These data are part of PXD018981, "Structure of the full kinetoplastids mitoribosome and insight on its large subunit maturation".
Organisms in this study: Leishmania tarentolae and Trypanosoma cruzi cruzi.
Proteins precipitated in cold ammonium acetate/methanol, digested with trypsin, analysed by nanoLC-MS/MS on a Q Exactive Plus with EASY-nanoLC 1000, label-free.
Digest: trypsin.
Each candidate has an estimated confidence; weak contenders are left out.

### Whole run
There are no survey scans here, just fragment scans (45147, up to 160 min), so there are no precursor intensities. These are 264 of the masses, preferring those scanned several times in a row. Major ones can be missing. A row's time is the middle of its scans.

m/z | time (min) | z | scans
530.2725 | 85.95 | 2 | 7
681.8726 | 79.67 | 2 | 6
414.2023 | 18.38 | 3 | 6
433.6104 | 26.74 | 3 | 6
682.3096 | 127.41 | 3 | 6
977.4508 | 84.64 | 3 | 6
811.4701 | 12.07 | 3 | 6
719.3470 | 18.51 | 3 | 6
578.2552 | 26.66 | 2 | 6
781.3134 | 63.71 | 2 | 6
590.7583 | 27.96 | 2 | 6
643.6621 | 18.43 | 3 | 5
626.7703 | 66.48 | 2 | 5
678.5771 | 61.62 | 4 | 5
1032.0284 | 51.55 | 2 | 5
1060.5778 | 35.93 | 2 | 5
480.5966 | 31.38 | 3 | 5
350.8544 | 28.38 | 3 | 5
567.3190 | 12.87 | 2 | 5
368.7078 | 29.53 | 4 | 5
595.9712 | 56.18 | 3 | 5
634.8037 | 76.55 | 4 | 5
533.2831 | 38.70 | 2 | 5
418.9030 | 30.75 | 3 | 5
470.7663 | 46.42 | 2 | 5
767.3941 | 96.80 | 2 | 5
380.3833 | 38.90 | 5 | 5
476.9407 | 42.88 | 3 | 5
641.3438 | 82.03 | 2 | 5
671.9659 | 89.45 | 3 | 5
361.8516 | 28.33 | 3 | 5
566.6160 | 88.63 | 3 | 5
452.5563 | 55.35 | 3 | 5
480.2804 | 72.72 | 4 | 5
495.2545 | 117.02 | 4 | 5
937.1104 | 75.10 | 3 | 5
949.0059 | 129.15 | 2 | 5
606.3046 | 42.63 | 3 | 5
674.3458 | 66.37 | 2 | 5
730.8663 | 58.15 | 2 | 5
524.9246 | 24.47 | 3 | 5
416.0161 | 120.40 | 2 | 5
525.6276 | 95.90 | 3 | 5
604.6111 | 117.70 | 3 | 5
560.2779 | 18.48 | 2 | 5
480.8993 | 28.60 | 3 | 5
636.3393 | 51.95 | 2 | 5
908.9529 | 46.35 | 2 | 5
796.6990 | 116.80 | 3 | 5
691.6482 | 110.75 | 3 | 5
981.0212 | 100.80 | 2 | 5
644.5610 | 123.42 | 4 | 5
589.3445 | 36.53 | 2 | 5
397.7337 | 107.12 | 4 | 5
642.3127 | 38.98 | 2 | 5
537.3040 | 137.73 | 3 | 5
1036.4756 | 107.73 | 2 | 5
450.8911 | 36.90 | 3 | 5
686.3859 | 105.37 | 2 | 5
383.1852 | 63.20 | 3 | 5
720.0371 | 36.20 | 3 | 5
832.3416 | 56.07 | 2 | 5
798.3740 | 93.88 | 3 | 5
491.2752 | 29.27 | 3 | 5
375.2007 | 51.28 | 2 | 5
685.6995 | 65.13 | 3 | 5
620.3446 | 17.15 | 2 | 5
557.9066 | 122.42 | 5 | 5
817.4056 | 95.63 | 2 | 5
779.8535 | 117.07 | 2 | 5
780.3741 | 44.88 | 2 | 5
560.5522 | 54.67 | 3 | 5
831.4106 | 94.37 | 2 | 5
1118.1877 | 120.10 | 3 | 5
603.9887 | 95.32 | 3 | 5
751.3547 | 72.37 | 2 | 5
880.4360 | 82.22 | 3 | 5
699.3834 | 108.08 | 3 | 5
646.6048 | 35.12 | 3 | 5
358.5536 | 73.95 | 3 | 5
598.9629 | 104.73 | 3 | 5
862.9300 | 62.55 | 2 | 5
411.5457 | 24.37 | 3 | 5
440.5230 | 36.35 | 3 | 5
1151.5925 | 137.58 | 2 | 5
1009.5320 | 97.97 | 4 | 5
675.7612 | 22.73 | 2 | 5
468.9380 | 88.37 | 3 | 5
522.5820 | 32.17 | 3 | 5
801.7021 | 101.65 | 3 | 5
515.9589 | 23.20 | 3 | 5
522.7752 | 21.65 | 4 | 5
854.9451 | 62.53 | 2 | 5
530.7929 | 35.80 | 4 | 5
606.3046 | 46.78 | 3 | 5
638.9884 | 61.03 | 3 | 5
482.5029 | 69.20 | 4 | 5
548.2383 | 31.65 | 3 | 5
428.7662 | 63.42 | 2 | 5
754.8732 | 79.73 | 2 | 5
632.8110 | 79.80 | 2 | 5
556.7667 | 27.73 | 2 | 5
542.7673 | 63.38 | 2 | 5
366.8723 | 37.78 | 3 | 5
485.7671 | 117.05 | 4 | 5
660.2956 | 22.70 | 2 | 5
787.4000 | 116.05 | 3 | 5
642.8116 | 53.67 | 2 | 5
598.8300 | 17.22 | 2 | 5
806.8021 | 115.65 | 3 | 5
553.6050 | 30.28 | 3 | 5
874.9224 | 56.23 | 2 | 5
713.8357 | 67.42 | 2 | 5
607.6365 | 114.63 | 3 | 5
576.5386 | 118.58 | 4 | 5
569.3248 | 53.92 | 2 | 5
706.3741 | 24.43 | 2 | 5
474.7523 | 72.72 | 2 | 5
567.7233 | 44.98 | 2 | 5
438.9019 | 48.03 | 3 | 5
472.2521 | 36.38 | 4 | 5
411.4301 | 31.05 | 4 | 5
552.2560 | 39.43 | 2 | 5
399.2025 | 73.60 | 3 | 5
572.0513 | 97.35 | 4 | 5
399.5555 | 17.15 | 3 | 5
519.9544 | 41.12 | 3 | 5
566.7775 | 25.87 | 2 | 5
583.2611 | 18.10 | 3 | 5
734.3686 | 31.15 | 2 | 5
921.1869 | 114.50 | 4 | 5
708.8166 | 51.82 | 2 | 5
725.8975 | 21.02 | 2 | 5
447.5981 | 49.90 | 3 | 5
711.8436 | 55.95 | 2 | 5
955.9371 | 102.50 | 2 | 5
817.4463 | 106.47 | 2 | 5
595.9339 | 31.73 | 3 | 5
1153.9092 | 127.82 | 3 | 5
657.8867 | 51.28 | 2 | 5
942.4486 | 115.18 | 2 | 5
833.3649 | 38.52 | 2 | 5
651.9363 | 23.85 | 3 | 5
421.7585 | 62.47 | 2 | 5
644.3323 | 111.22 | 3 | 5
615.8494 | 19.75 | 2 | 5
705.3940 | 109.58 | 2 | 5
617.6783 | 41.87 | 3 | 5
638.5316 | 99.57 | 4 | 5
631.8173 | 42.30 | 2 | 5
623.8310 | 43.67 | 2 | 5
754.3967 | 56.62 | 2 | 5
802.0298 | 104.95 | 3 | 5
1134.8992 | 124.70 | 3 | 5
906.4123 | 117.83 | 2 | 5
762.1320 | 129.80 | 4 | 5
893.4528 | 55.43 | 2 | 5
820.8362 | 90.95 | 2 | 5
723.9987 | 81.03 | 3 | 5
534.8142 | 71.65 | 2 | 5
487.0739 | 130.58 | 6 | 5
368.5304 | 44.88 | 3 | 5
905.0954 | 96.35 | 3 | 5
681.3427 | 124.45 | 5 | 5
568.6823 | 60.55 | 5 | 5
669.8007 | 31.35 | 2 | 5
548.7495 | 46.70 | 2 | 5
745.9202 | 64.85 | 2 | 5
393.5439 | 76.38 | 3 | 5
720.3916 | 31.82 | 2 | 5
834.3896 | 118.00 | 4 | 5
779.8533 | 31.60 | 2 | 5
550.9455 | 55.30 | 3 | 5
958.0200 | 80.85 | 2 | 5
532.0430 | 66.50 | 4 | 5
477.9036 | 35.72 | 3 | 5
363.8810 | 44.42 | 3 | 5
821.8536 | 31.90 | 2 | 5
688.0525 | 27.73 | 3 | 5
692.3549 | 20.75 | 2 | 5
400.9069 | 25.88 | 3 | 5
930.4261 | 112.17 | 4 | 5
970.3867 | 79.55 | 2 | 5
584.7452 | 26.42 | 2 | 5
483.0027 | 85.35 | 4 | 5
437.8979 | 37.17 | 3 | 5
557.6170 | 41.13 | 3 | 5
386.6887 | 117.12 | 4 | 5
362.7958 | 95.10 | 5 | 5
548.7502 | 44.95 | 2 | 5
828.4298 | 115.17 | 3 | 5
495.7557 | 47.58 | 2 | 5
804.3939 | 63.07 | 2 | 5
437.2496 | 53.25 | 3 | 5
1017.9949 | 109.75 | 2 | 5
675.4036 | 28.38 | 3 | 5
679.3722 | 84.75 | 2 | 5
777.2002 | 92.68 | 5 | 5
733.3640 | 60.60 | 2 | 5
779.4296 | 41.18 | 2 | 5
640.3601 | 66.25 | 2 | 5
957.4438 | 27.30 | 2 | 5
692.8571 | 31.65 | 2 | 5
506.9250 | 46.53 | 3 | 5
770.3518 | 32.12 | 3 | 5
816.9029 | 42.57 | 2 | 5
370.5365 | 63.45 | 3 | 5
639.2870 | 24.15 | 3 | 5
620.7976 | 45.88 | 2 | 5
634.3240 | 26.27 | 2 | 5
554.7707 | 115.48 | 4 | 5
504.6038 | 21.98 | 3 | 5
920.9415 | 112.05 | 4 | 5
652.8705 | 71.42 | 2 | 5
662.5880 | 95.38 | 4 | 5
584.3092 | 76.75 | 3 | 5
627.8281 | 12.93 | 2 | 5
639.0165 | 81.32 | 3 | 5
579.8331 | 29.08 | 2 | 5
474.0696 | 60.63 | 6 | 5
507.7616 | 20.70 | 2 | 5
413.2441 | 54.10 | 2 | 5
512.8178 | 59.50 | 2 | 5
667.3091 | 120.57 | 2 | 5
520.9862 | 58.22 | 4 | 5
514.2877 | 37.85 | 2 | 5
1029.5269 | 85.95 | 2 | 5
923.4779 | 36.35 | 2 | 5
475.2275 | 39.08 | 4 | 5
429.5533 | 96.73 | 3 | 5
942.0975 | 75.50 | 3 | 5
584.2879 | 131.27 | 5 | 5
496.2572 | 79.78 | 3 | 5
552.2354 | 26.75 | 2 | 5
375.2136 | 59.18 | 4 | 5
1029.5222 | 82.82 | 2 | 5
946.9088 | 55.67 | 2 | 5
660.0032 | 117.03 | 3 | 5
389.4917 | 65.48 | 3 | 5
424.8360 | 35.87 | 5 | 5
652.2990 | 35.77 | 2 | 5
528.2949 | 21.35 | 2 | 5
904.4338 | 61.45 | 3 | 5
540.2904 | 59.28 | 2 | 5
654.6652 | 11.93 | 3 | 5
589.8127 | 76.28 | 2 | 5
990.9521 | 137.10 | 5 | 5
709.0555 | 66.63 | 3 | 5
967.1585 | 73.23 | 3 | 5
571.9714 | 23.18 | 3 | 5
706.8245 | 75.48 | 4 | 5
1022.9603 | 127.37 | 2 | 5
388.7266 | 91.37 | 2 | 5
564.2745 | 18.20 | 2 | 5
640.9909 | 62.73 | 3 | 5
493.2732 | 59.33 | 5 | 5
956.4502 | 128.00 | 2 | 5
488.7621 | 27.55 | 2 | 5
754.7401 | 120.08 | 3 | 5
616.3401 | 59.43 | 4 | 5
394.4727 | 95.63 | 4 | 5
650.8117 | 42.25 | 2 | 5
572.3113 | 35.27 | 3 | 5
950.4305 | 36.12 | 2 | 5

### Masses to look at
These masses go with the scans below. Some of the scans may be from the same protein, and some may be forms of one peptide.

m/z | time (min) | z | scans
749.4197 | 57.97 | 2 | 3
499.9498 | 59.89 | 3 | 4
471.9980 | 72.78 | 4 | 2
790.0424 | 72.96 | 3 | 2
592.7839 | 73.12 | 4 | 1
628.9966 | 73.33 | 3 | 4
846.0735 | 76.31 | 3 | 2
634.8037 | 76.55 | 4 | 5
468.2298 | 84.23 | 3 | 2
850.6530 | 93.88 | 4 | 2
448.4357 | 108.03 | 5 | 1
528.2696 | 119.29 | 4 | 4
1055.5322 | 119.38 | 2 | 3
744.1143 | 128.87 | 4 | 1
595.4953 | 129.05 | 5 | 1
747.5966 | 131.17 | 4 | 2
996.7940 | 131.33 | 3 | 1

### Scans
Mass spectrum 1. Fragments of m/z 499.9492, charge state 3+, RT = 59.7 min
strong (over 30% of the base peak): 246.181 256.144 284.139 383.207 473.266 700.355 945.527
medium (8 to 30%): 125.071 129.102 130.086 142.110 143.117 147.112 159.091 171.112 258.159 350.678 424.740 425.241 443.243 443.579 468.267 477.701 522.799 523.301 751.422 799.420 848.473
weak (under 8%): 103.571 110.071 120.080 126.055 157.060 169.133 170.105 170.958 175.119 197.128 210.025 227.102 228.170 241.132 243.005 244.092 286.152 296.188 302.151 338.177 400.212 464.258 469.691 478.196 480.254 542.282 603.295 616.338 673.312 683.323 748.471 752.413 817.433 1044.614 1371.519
Interpretation: VAPWVPPPRHDVK
Assignment confidence: confident, 99%
Peak labels:
m/z 110.071: Imm-H
m/z 129.102: y1-H2O
m/z 130.086: y1-NH3
m/z 143.117: a2
m/z 147.112: y1
m/z 159.091: Imm-W
m/z 171.112: b2
m/z 228.170: y2-H2O
m/z 246.181: y2
m/z 383.207: int PWV
m/z 424.740: y7^2
m/z 464.258: y8-H2O^2
m/z 473.266: y8^2
m/z 480.254: y4-H2O
m/z 522.799: y9^2
m/z 523.301: y9^2 isotope
m/z 603.295: int PPRHD
m/z 700.355: int PPPRHD
m/z 751.422: y6
m/z 848.473: y7
m/z 945.527: y8

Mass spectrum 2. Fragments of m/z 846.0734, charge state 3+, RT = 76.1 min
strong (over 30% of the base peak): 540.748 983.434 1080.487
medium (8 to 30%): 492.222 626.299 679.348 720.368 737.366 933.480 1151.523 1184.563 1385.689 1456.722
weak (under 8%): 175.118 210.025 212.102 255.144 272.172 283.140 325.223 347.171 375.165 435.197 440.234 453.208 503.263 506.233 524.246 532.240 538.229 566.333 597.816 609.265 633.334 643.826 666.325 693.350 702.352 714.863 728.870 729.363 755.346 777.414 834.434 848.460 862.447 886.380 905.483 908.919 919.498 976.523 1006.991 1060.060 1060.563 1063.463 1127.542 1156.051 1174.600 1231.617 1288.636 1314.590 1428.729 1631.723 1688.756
Interpretation: APGGPGSPVKGPGYYAPPMEGEHQR
Assignment confidence: confident, 99%
Peak labels:
m/z 175.118: y1
m/z 212.102: int PGG
m/z 255.144: a4
m/z 283.140: b4
m/z 325.223: int PVK
m/z 375.165: int GPGY
m/z 440.234: y3
m/z 453.208: int PGGPGS
m/z 492.222: y8^2
m/z 506.233: b7-H2O
m/z 524.246: b7
m/z 532.240: y9-NH3^2
m/z 540.748: y9^2
m/z 566.333: int PGSPVK
m/z 609.265: y5-NH3
m/z 626.299: y5
m/z 693.350: b15^2
m/z 702.352: b9-H2O
m/z 720.368: b9
m/z 728.870: b16^2
m/z 755.346: y6
m/z 848.460: b10
m/z 886.380: y7
m/z 905.483: b11
m/z 908.919: y16^2
m/z 983.434: y8
m/z 1006.991: y18^2
m/z 1063.463: y9-NH3
m/z 1080.487: y9
m/z 1127.542: y21^2
m/z 1151.523: y10
m/z 1156.051: y22^2
m/z 1184.563: y23^2
m/z 1314.590: y11
m/z 1385.689: b15
m/z 1428.729: a16
m/z 1456.722: b16
m/z 1631.723: y14
m/z 1688.756: y15

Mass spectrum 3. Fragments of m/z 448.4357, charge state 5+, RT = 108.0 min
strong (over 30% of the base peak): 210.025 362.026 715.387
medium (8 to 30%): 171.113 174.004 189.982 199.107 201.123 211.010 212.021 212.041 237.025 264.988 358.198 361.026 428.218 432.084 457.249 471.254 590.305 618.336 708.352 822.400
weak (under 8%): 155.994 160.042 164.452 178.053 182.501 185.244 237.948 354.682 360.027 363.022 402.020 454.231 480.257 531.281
Interpretation: DLKNPMRPPEFPTPWERK
Assignment confidence: tentative, 60%
Lower-ranked matches: none of these [tentative, 40%]
Peak labels:
m/z 201.123: a2
m/z 358.198: y5^2
m/z 454.231: b4-NH3
m/z 457.249: y7^2
m/z 471.254: b4
m/z 480.257: int RPPE
m/z 618.336: y4
m/z 708.352: int PMRPPE
m/z 715.387: y5

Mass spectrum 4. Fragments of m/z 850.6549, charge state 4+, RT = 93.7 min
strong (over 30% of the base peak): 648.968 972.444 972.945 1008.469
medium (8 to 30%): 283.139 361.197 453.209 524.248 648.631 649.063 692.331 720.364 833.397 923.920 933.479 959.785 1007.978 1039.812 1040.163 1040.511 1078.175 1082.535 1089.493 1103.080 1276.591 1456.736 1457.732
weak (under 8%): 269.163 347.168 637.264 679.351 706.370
Compared with scan 2, this peptide measures about 863.39 Da heavier. The peaks in common include that scan's b4, b7, b9 and b16. Moved by the same mass, divided by the ion's charge: scan 2's y8^2 to 923.920 (y15^2 here), y9^2 to 972.444 (y16^2 here).
Interpretation: APGGPGSPVKGPGYYAPPMEGEHQRGYTAEWR
Assignment confidence: fairly confident, 90%
Peak labels:
m/z 283.139: b4
m/z 361.197: y2
m/z 453.209: int PGGPGS
m/z 524.248: b7
m/z 648.631: y16^3
m/z 648.968: y16^3 isotope
m/z 720.364: b9
m/z 923.920: y15^2
m/z 972.444: y16^2
m/z 972.945: y16^2 isotope
m/z 1007.978: y17^2
m/z 1039.812: y28^3
m/z 1089.493: y18^2
m/z 1276.591: y22^2
m/z 1456.736: b16
m/z 1457.732: b16 isotope

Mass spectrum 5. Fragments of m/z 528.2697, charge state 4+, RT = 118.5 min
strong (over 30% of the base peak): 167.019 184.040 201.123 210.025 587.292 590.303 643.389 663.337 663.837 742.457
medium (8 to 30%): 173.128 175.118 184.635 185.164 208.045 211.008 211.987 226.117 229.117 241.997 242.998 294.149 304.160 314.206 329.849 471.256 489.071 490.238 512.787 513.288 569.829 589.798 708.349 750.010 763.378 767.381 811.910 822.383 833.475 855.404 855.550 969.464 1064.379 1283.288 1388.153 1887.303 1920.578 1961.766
Interpretation: DLKNPMRPPEFPTPWER
Assignment confidence: confident, 99%
Peak labels:
m/z 175.118: y1
m/z 201.123: a2
m/z 229.117: b2
m/z 294.149: y4^2
m/z 304.160: y2
m/z 471.256: b4
m/z 490.238: y3
m/z 587.292: y4
m/z 589.798: b10^2
m/z 590.303: b10^2 isotope
m/z 663.337: b11^2
m/z 663.837: b11^2 isotope
m/z 708.349: int PMRPPE
m/z 767.381: y6-H2O

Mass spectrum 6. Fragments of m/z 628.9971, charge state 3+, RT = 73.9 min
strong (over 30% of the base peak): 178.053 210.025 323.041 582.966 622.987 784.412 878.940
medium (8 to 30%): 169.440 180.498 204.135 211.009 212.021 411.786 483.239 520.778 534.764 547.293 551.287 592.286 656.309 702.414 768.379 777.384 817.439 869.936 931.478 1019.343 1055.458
Interpretation: KPTRWDFHDIEKQGK
Assignment confidence: confident, 99%
Peak labels:
m/z 204.135: y2
m/z 551.287: y9^2
m/z 592.286: b9^2
m/z 622.987: prec-H2O^3
m/z 702.414: y6
m/z 784.412: b6
m/z 817.439: y7
m/z 869.936: b14^2
m/z 878.940: y14^2
m/z 931.478: b7

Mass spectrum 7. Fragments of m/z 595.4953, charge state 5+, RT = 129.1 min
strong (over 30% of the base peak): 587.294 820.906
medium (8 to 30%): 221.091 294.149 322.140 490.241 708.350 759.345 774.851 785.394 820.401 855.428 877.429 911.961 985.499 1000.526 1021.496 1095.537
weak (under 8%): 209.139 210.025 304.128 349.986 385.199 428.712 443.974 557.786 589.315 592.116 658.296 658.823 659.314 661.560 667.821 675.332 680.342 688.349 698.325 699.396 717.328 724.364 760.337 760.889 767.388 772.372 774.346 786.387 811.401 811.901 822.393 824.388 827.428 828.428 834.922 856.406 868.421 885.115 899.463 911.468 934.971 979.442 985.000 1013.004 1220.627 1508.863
Against scan 5, this peptide measures about 863.39 Da heavier. Recurring here: scan 5's y3, y4 and y4^2. Shifted by that mass, divided by the ion's charge: scan 5's b10^2 to 1021.496 (b17^2 here).
Interpretation: GYTAEWRDLKNPMRPPEFPTPWER
Assignment confidence: fairly confident, 90%
Peak labels:
m/z 221.091: b2
m/z 294.149: y4^2
m/z 304.128: b3-H2O
m/z 322.140: b3
m/z 385.199: int PMR
m/z 490.241: y3
m/z 587.294: y4
m/z 658.823: b11-H2O^2
m/z 659.314: b11-NH3^2
m/z 667.821: b11^2
m/z 688.349: y5
m/z 708.350: int PMRPPE
m/z 767.388: y6-H2O
m/z 785.394: y6
m/z 811.401: y13-H2O^2
m/z 811.901: y13-NH3^2
m/z 820.401: y13^2
m/z 820.906: y13^2 isotope
m/z 868.421: y14-H2O^2
m/z 877.429: y14^2
m/z 899.463: b15-H2O^2
m/z 979.442: b8
m/z 1013.004: b17-NH3^2
m/z 1021.496: b17^2
m/z 1220.627: b10

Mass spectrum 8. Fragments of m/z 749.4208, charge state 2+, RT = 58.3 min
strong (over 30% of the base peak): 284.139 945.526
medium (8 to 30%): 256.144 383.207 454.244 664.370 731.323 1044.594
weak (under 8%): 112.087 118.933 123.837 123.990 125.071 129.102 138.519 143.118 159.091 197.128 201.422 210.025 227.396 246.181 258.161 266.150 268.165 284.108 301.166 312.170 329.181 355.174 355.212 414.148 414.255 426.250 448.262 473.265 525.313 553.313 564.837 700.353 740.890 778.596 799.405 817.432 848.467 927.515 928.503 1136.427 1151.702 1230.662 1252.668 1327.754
The same neutral mass as scan 1, at another charge. Shared peaks include that scan's y2, y7, y8 and y8^2.
Interpretation: VAPWVPPPRHDVK
Assignment confidence: confident, 99%
Peak labels:
m/z 112.087: Imm-R-NH3
m/z 129.102: y1-H2O
m/z 143.118: a2
m/z 159.091: Imm-W
m/z 197.128: int VP
m/z 246.181: y2
m/z 256.144: int PW-CO
m/z 268.165: b3
m/z 284.139: int PW
m/z 355.174: int APW
m/z 383.207: int PWV
m/z 426.250: a4
m/z 454.244: b4
m/z 473.265: y8^2
m/z 553.313: b5
m/z 664.370: y11^2
m/z 700.353: int PPPRHD
m/z 848.467: y7
m/z 927.515: y8-H2O
m/z 928.503: y8-NH3
m/z 945.526: y8
m/z 1044.594: y9
m/z 1230.662: y10
m/z 1252.668: b11

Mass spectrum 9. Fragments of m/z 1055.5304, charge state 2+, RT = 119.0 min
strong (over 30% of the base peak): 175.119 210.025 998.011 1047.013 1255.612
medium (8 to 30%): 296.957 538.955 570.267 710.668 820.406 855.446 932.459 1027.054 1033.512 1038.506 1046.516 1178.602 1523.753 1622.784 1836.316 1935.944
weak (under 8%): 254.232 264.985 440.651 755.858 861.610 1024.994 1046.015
Interpretation: DLKNPMRPPEFPTPWER
Assignment confidence: fairly confident, 90%
Peak labels:
m/z 175.119: y1
m/z 570.267: y4-NH3
m/z 820.406: y13^2
m/z 855.446: b7
m/z 932.459: y7
m/z 998.011: y16^2
m/z 1046.516: prec-H2O^2
m/z 1047.013: prec-NH3^2
m/z 1178.602: b10
m/z 1255.612: y10
m/z 1523.753: b13
m/z 1622.784: y13-NH3
m/z 1935.944: b16

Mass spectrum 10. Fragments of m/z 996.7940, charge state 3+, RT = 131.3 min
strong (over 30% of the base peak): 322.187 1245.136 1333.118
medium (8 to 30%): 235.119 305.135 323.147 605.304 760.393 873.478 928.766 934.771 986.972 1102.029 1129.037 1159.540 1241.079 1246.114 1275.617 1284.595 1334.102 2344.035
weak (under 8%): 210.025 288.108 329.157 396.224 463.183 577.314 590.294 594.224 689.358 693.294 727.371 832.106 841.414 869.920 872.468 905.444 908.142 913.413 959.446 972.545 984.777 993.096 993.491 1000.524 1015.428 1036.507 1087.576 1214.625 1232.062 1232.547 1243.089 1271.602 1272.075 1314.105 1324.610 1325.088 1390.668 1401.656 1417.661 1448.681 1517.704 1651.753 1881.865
Interpretation: GQHPSYDMVYAGPMPEIFPNRYDFR with an M+1 precursor
Assignment confidence: confident, 99%
Peak labels:
m/z 235.119: int HP
m/z 305.135: b3-H2O
m/z 322.187: y2
m/z 323.147: b3
m/z 463.183: int PSYD
m/z 594.224: int PSYDM
m/z 605.304: y9-H2O^2
m/z 693.294: b13-H2O^2
m/z 727.371: y11^2
m/z 841.414: y13^2
m/z 869.920: y14^2
m/z 905.444: y15^2
m/z 934.771: y23^3
m/z 986.972: y16^2
m/z 1015.428: b9
m/z 1036.507: y17^2
m/z 1102.029: y18^2
m/z 1159.540: y19^2
m/z 1232.062: y20-H2O^2
m/z 1232.547: y20-NH3^2
m/z 1241.079: y20^2
m/z 1284.595: y21^2
m/z 1324.610: b23-H2O^2
m/z 1325.088: b23-NH3^2
m/z 1333.118: y22^2
m/z 1401.656: y23^2

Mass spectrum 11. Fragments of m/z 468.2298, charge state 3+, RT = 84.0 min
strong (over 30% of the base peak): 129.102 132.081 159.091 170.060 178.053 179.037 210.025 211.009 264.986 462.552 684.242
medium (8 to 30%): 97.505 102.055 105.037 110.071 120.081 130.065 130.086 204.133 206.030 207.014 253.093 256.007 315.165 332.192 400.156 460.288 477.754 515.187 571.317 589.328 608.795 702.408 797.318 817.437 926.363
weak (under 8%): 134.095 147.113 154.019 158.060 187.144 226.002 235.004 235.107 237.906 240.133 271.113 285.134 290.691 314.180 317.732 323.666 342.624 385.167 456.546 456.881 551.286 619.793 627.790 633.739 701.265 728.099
Compared with scan 6, the neutral mass is about 482.30 Da lighter. The peaks in common include scan 6's y2, y6, y7 and y9^2.
Interpretation: WDFHDIEKQGK
Assignment confidence: confident, 99%
Peak labels:
m/z 102.055: Imm-E
m/z 110.071: Imm-H
m/z 120.081: Imm-F
m/z 129.102: y1-H2O
m/z 130.086: y1-NH3
m/z 147.113: y1
m/z 159.091: Imm-W
m/z 204.133: y2
m/z 314.180: y3-H2O
m/z 315.165: y3-NH3
m/z 332.192: y3
m/z 460.288: y4
m/z 462.552: prec-NH3^3
m/z 477.754: y8^2
m/z 515.187: int DFHD
m/z 551.286: y9^2
m/z 571.317: y5-H2O
m/z 589.328: y5
m/z 608.795: y10^2
m/z 701.265: b5
m/z 702.408: y6
m/z 817.437: y7

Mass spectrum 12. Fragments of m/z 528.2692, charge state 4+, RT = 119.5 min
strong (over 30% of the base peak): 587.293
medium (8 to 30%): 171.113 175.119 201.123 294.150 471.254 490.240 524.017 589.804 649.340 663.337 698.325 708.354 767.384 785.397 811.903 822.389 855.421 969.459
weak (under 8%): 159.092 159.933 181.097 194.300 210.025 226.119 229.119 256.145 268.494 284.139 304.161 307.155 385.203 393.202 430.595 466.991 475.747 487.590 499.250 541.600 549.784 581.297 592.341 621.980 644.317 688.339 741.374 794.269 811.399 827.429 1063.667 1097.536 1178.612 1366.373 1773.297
Same precursor as scan 5. Shared peaks include that scan's b4, b10^2, b11^2, y1, y2, y3, y4 and y4^2.
Interpretation: DLKNPMRPPEFPTPWER
Assignment confidence: confident, 99%
Peak labels:
m/z 159.092: Imm-W
m/z 175.119: y1
m/z 201.123: a2
m/z 229.119: b2
m/z 256.145: int PW-CO
m/z 284.139: int PW
m/z 294.150: y4^2
m/z 304.161: y2
m/z 385.203: int PMR
m/z 393.202: y6^2
m/z 471.254: b4
m/z 490.240: y3
m/z 524.017: prec-NH3^4
m/z 581.297: b10-NH3^2
m/z 587.293: y4
m/z 589.804: b10^2
m/z 663.337: b11^2
m/z 688.339: y5
m/z 708.354: int PMRPPE
m/z 767.384: y6-H2O
m/z 785.397: y6
m/z 811.399: y13-H2O^2
m/z 811.903: y13-NH3^2
m/z 1178.612: b10

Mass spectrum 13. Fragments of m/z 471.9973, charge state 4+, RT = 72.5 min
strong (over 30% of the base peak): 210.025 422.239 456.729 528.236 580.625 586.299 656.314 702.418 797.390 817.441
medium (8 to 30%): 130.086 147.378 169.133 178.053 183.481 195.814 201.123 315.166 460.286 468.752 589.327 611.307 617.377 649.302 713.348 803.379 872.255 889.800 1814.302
Relative to scan 11, the neutral mass is about 482.29 Da heavier. Shared peaks include scan 11's y4, y5, y6 and y7.
Interpretation: KPTRWDFHDIEKQGK
Assignment confidence: fairly confident, 90%
Peak labels:
m/z 130.086: y1-NH3
m/z 315.166: y3-NH3
m/z 460.286: y4
m/z 468.752: y8-H2O^2
m/z 586.299: y14^3
m/z 589.327: y5
m/z 656.314: int PTRWD
m/z 702.418: y6
m/z 713.348: b11^2
m/z 803.379: int PTRWDF
m/z 817.441: y7

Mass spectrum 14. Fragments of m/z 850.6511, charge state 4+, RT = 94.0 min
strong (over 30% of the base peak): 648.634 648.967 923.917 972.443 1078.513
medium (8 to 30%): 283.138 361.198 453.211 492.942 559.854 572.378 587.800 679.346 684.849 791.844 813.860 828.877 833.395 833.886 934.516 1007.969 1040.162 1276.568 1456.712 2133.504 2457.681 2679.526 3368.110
Same precursor as scan 4 and at about the same time. Shared peaks include scan 4's b4, b16, y2, y15^2, y16^2, y16^3, y17^2 and y22^2.
Interpretation: APGGPGSPVKGPGYYAPPMEGEHQRGYTAEWR
Assignment confidence: tentative, 60%
Lower-ranked matches: none of these [tentative, 40%]
Peak labels:
m/z 283.138: b4
m/z 361.198: y2
m/z 453.211: int PGGPGS
m/z 648.634: y16^3
m/z 648.967: y16^3 isotope
m/z 923.917: y15^2
m/z 972.443: y16^2
m/z 1007.969: y17^2
m/z 1276.568: y22^2
m/z 1456.712: b16

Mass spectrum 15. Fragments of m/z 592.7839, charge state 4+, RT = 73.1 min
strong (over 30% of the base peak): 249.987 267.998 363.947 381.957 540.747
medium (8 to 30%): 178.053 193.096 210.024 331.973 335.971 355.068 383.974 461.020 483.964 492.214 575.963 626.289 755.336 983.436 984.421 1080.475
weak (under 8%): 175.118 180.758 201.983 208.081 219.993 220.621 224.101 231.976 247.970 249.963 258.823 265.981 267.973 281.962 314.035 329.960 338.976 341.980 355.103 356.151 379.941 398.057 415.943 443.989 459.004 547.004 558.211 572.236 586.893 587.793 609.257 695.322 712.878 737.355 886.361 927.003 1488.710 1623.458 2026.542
Compared with scan 2, the neutral mass is about 168.09 Da lighter. The peaks in common include scan 2's y1, y5, y6, y7, y8, y8^2, y9 and y9^2. Shifted by that mass: that scan's b7 to 356.151 (b5 here).
Interpretation: GGPGSPVKGPGYYAPPMEGEHQR
Assignment confidence: fairly confident, 90%
Peak labels:
m/z 175.118: y1
m/z 220.621: y3^2
m/z 356.151: b5
m/z 492.214: y8^2
m/z 540.747: y9^2
m/z 609.257: y5-NH3
m/z 626.289: y5
m/z 755.336: y6
m/z 886.361: y7
m/z 983.436: y8
m/z 1080.475: y9

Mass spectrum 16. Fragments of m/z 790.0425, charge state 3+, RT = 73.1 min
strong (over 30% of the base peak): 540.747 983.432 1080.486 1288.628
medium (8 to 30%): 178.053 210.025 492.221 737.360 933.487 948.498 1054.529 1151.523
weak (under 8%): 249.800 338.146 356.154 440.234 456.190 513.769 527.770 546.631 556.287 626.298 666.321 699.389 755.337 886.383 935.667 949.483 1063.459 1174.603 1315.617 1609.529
The same neutral mass as scan 15, at another charge and at about the same time. The peaks in common include that scan's b5, y5, y6, y8, y8^2, y9 and y9^2.
Interpretation: GGPGSPVKGPGYYAPPMEGEHQR
Assignment confidence: fairly confident, 90%
Peak labels:
m/z 338.146: b5-H2O
m/z 356.154: b5
m/z 440.234: y3
m/z 492.221: y8^2
m/z 527.770: b12^2
m/z 540.747: y9^2
m/z 626.298: y5
m/z 755.337: y6
m/z 886.383: y7
m/z 983.432: y8
m/z 1054.529: b12
m/z 1063.459: y9-NH3
m/z 1080.486: y9
m/z 1151.523: y10
m/z 1288.628: b14

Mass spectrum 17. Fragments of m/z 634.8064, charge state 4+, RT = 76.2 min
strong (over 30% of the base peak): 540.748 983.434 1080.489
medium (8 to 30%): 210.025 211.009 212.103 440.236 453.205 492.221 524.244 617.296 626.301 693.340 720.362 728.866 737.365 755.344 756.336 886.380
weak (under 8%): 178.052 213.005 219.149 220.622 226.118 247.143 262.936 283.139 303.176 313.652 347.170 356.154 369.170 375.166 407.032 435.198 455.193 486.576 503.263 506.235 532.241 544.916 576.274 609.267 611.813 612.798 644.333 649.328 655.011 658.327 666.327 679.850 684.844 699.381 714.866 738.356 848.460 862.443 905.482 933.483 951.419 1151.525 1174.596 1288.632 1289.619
Same neutral mass as scan 2, at another charge and at about the same time. Shared peaks include that scan's y5, y6, y7, y8, y8^2, y9, y9^2 and y10.
Interpretation: APGGPGSPVKGPGYYAPPMEGEHQR
Assignment confidence: confident, 99%
Peak labels:
m/z 212.103: int PGG
m/z 220.622: y3^2
m/z 226.118: b3
m/z 283.139: b4
m/z 303.176: y2
m/z 313.652: y5^2
m/z 369.170: y6-H2O^2
m/z 375.166: int GPGY
m/z 440.236: y3
m/z 453.205: int PGGPGS
m/z 455.193: int GYYA
m/z 492.221: y8^2
m/z 506.235: b7-H2O
m/z 524.244: b7
m/z 540.748: y9^2
m/z 609.267: y5-NH3
m/z 611.813: b14^2
m/z 626.301: y5
m/z 693.340: b15^2
m/z 720.362: b9
m/z 728.866: b16^2
m/z 755.344: y6
m/z 848.460: b10
m/z 886.380: y7
m/z 905.482: b11
m/z 983.434: y8
m/z 1080.489: y9
m/z 1151.525: y10

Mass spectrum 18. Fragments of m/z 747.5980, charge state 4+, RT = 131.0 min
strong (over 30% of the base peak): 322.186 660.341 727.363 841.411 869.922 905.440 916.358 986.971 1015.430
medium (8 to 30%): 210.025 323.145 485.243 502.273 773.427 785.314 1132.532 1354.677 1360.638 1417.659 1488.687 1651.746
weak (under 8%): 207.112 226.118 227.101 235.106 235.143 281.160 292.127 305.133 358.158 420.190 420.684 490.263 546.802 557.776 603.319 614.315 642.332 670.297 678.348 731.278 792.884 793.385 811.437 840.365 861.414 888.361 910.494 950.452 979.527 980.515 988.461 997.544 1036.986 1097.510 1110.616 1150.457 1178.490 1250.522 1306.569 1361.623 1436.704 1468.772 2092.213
Interpretation: GQHPSYDMVYAGPMPEIFPNRYDFR
Assignment confidence: confident, 99%
Peak labels:
m/z 207.112: int YA-CO
m/z 226.118: int AGP
m/z 227.101: int PE
m/z 235.106: int YA
m/z 292.127: y4-NH3^2
m/z 305.133: b3-H2O
m/z 322.186: y2
m/z 323.145: b3
m/z 420.190: y3-NH3
m/z 485.243: y11^3
m/z 557.776: y8^2
m/z 614.315: y9^2
m/z 670.297: b6
m/z 727.363: y11^2
m/z 785.314: b7
m/z 792.884: y12^2
m/z 793.385: y12^2 isotope
m/z 841.411: y13^2
m/z 861.414: y14-NH3^2
m/z 869.922: y14^2
m/z 888.361: a8
m/z 905.440: y15^2
m/z 916.358: b8
m/z 950.452: y7-NH3
m/z 986.971: y16^2
m/z 1015.430: b9
m/z 1097.510: y8-NH3
m/z 1178.490: b10
m/z 1436.704: y11-NH3

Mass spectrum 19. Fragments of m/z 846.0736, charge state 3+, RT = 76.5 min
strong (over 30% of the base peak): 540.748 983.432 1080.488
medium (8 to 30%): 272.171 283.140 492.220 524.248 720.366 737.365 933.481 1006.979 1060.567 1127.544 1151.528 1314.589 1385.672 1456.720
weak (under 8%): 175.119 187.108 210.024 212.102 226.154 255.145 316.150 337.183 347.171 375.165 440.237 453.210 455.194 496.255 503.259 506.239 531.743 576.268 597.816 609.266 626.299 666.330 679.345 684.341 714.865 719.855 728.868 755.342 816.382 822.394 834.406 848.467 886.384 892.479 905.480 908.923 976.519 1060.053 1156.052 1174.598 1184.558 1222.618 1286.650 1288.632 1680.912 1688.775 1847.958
The same precursor as scan 2 and at about the same time. Recurring here: that scan's y9^2, y10, y11, y16^2, y18^2, y21^2, y22^2 and y23^2.
Interpretation: APGGPGSPVKGPGYYAPPMEGEHQR
Assignment confidence: confident, 99%
Peak labels:
m/z 175.119: y1
m/z 212.102: int PGG
m/z 255.145: a4
m/z 283.140: b4
m/z 375.165: int GPGY
m/z 440.237: y3
m/z 453.210: int PGGPGS
m/z 455.194: int GYYA
m/z 492.220: y8^2
m/z 506.239: b7-H2O
m/z 524.248: b7
m/z 531.743: y9-H2O^2
m/z 540.748: y9^2
m/z 576.268: y10^2
m/z 609.266: y5-NH3
m/z 626.299: y5
m/z 684.341: b15-H2O^2
m/z 719.855: b16-H2O^2
m/z 720.366: b9
m/z 728.868: b16^2
m/z 755.342: y6
m/z 822.394: y24^3
m/z 848.467: b10
m/z 886.384: y7
m/z 905.480: b11
m/z 908.923: y16^2
m/z 983.432: y8
m/z 1006.979: y18^2
m/z 1080.488: y9
m/z 1127.544: y21^2
m/z 1151.528: y10
m/z 1156.052: y22^2
m/z 1184.558: y23^2
m/z 1222.618: b14
m/z 1314.589: y11
m/z 1385.672: b15
m/z 1456.720: b16

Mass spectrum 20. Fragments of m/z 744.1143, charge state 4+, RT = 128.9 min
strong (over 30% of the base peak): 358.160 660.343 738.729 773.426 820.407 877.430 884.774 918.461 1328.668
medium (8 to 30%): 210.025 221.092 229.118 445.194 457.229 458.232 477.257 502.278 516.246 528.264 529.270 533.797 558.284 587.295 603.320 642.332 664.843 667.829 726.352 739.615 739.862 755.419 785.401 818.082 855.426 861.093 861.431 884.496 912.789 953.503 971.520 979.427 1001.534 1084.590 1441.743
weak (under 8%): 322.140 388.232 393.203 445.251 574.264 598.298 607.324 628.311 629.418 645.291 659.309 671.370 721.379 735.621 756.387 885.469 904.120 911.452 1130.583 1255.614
Same neutral mass as scan 7, at another charge and at about the same time. Recurring here: scan 7's b2, b3, b8, b11^2, y4, y6, y13^2 and y14^2.
Interpretation: GYTAEWRDLKNPMRPPEFPTPWER
Assignment confidence: fairly confident, 90%
Peak labels:
m/z 221.092: b2
m/z 322.140: b3
m/z 393.203: y6^2
m/z 587.295: y4
m/z 628.311: y10^2
m/z 659.309: b11-NH3^2
m/z 667.829: b11^2
m/z 739.615: prec-H2O^4
m/z 739.862: prec-NH3^4
m/z 785.401: y6
m/z 818.082: y19^3
m/z 820.407: y13^2
m/z 861.093: y20^3
m/z 861.431: y20^3 isotope
m/z 877.430: y14^2
m/z 884.774: y21^3
m/z 918.461: y22^3
m/z 979.427: b8
m/z 1255.614: y10

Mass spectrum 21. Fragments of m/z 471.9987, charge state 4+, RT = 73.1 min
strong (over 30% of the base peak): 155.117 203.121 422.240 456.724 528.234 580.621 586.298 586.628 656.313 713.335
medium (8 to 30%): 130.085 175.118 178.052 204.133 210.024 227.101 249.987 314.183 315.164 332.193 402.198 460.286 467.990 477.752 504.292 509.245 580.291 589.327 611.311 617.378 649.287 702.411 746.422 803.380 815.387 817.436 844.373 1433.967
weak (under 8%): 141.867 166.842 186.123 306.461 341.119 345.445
Same neutral mass and time as scan 13, whose b11^2, y4, y5, y6, y7 and y14^3 are here too. So this is probably the same peptide, although on its own this scan gives no match.
Interpretation: no reliable match

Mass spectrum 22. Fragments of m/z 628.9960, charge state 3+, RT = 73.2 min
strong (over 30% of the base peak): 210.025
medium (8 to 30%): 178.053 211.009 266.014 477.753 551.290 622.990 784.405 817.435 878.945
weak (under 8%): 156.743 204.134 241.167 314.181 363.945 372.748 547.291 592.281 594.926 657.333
The same precursor as scan 6. The peaks in common include that scan's b6, b9^2, y2, y7, y9^2 and y14^2.
Interpretation: KPTRWDFHDIEKQGK
Assignment confidence: fairly confident, 90%
Peak labels:
m/z 204.134: y2
m/z 314.181: y3-H2O
m/z 477.753: y8^2
m/z 551.290: y9^2
m/z 592.281: b9^2
m/z 622.990: prec-H2O^3
m/z 784.405: b6
m/z 817.435: y7
m/z 878.945: y14^2

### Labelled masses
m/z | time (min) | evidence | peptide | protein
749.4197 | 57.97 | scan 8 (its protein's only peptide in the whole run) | VAPWVPPPRHDVK | Ribosomal protein L9 domain-containing protein (A0A640K9C0) (rests on one peptide)
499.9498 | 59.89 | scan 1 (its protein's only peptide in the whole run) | VAPWVPPPRHDVK | Ribosomal protein L9 domain-containing protein (A0A640K9C0) (rests on one peptide)
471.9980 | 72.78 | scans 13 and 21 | KPTRWDFHDIEKQGK | Mitochondrial RNA binding protein 1 (A0A2V2WP55)
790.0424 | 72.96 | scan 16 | GGPGSPVKGPGYYAPPMEGEHQR | Mitochondrial RNA binding protein 1 (A0A2V2WP55)
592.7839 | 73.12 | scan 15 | GGPGSPVKGPGYYAPPMEGEHQR | Mitochondrial RNA binding protein 1 (A0A2V2WP55)
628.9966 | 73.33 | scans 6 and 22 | KPTRWDFHDIEKQGK | Mitochondrial RNA binding protein 1 (A0A2V2WP55)
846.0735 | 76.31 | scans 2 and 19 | APGGPGSPVKGPGYYAPPMEGEHQR | Mitochondrial RNA binding protein 1 (A0A2V2WP55)
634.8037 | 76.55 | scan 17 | APGGPGSPVKGPGYYAPPMEGEHQR | Mitochondrial RNA binding protein 1 (A0A2V2WP55)
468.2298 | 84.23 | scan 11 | WDFHDIEKQGK | Mitochondrial RNA binding protein 1 (A0A2V2WP55)
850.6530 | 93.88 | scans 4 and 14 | APGGPGSPVKGPGYYAPPMEGEHQRGYTAEWR | Mitochondrial RNA binding protein 1 (A0A2V2WP55)
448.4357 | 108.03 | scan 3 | DLKNPMRPPEFPTPWERK (uncertain) | Mitochondrial RNA binding protein 1 (A0A2V2WP55), if the peptide is right
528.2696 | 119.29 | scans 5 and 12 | DLKNPMRPPEFPTPWER | Mitochondrial RNA binding protein 1 (A0A2V2WP55)
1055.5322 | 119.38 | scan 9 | DLKNPMRPPEFPTPWER | Mitochondrial RNA binding protein 1 (A0A2V2WP55)
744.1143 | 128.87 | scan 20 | GYTAEWRDLKNPMRPPEFPTPWER | Mitochondrial RNA binding protein 1 (A0A2V2WP55)
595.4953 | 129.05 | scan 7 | GYTAEWRDLKNPMRPPEFPTPWER | Mitochondrial RNA binding protein 1 (A0A2V2WP55)
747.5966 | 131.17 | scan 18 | GQHPSYDMVYAGPMPEIFPNRYDFR | Mitochondrial RNA binding protein 1 (A0A2V2WP55)
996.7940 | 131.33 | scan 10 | GQHPSYDMVYAGPMPEIFPNRYDFR with an M+1 precursor | Mitochondrial RNA binding protein 1 (A0A2V2WP55)

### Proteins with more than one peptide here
- Scans 2, 4, 5, 6, 7, 9, 10, 11, 12, 13, 15, 16, 17, 18, 19, 20 and 22: 8 peptides of Mitochondrial RNA binding protein 1 (C3747_69g186, A0A2V2WP55, Trypanosoma cruzi). These scans cover residues 708-756 and 764-803 of its 810 residues. Scans 3 and 14 may belong here too.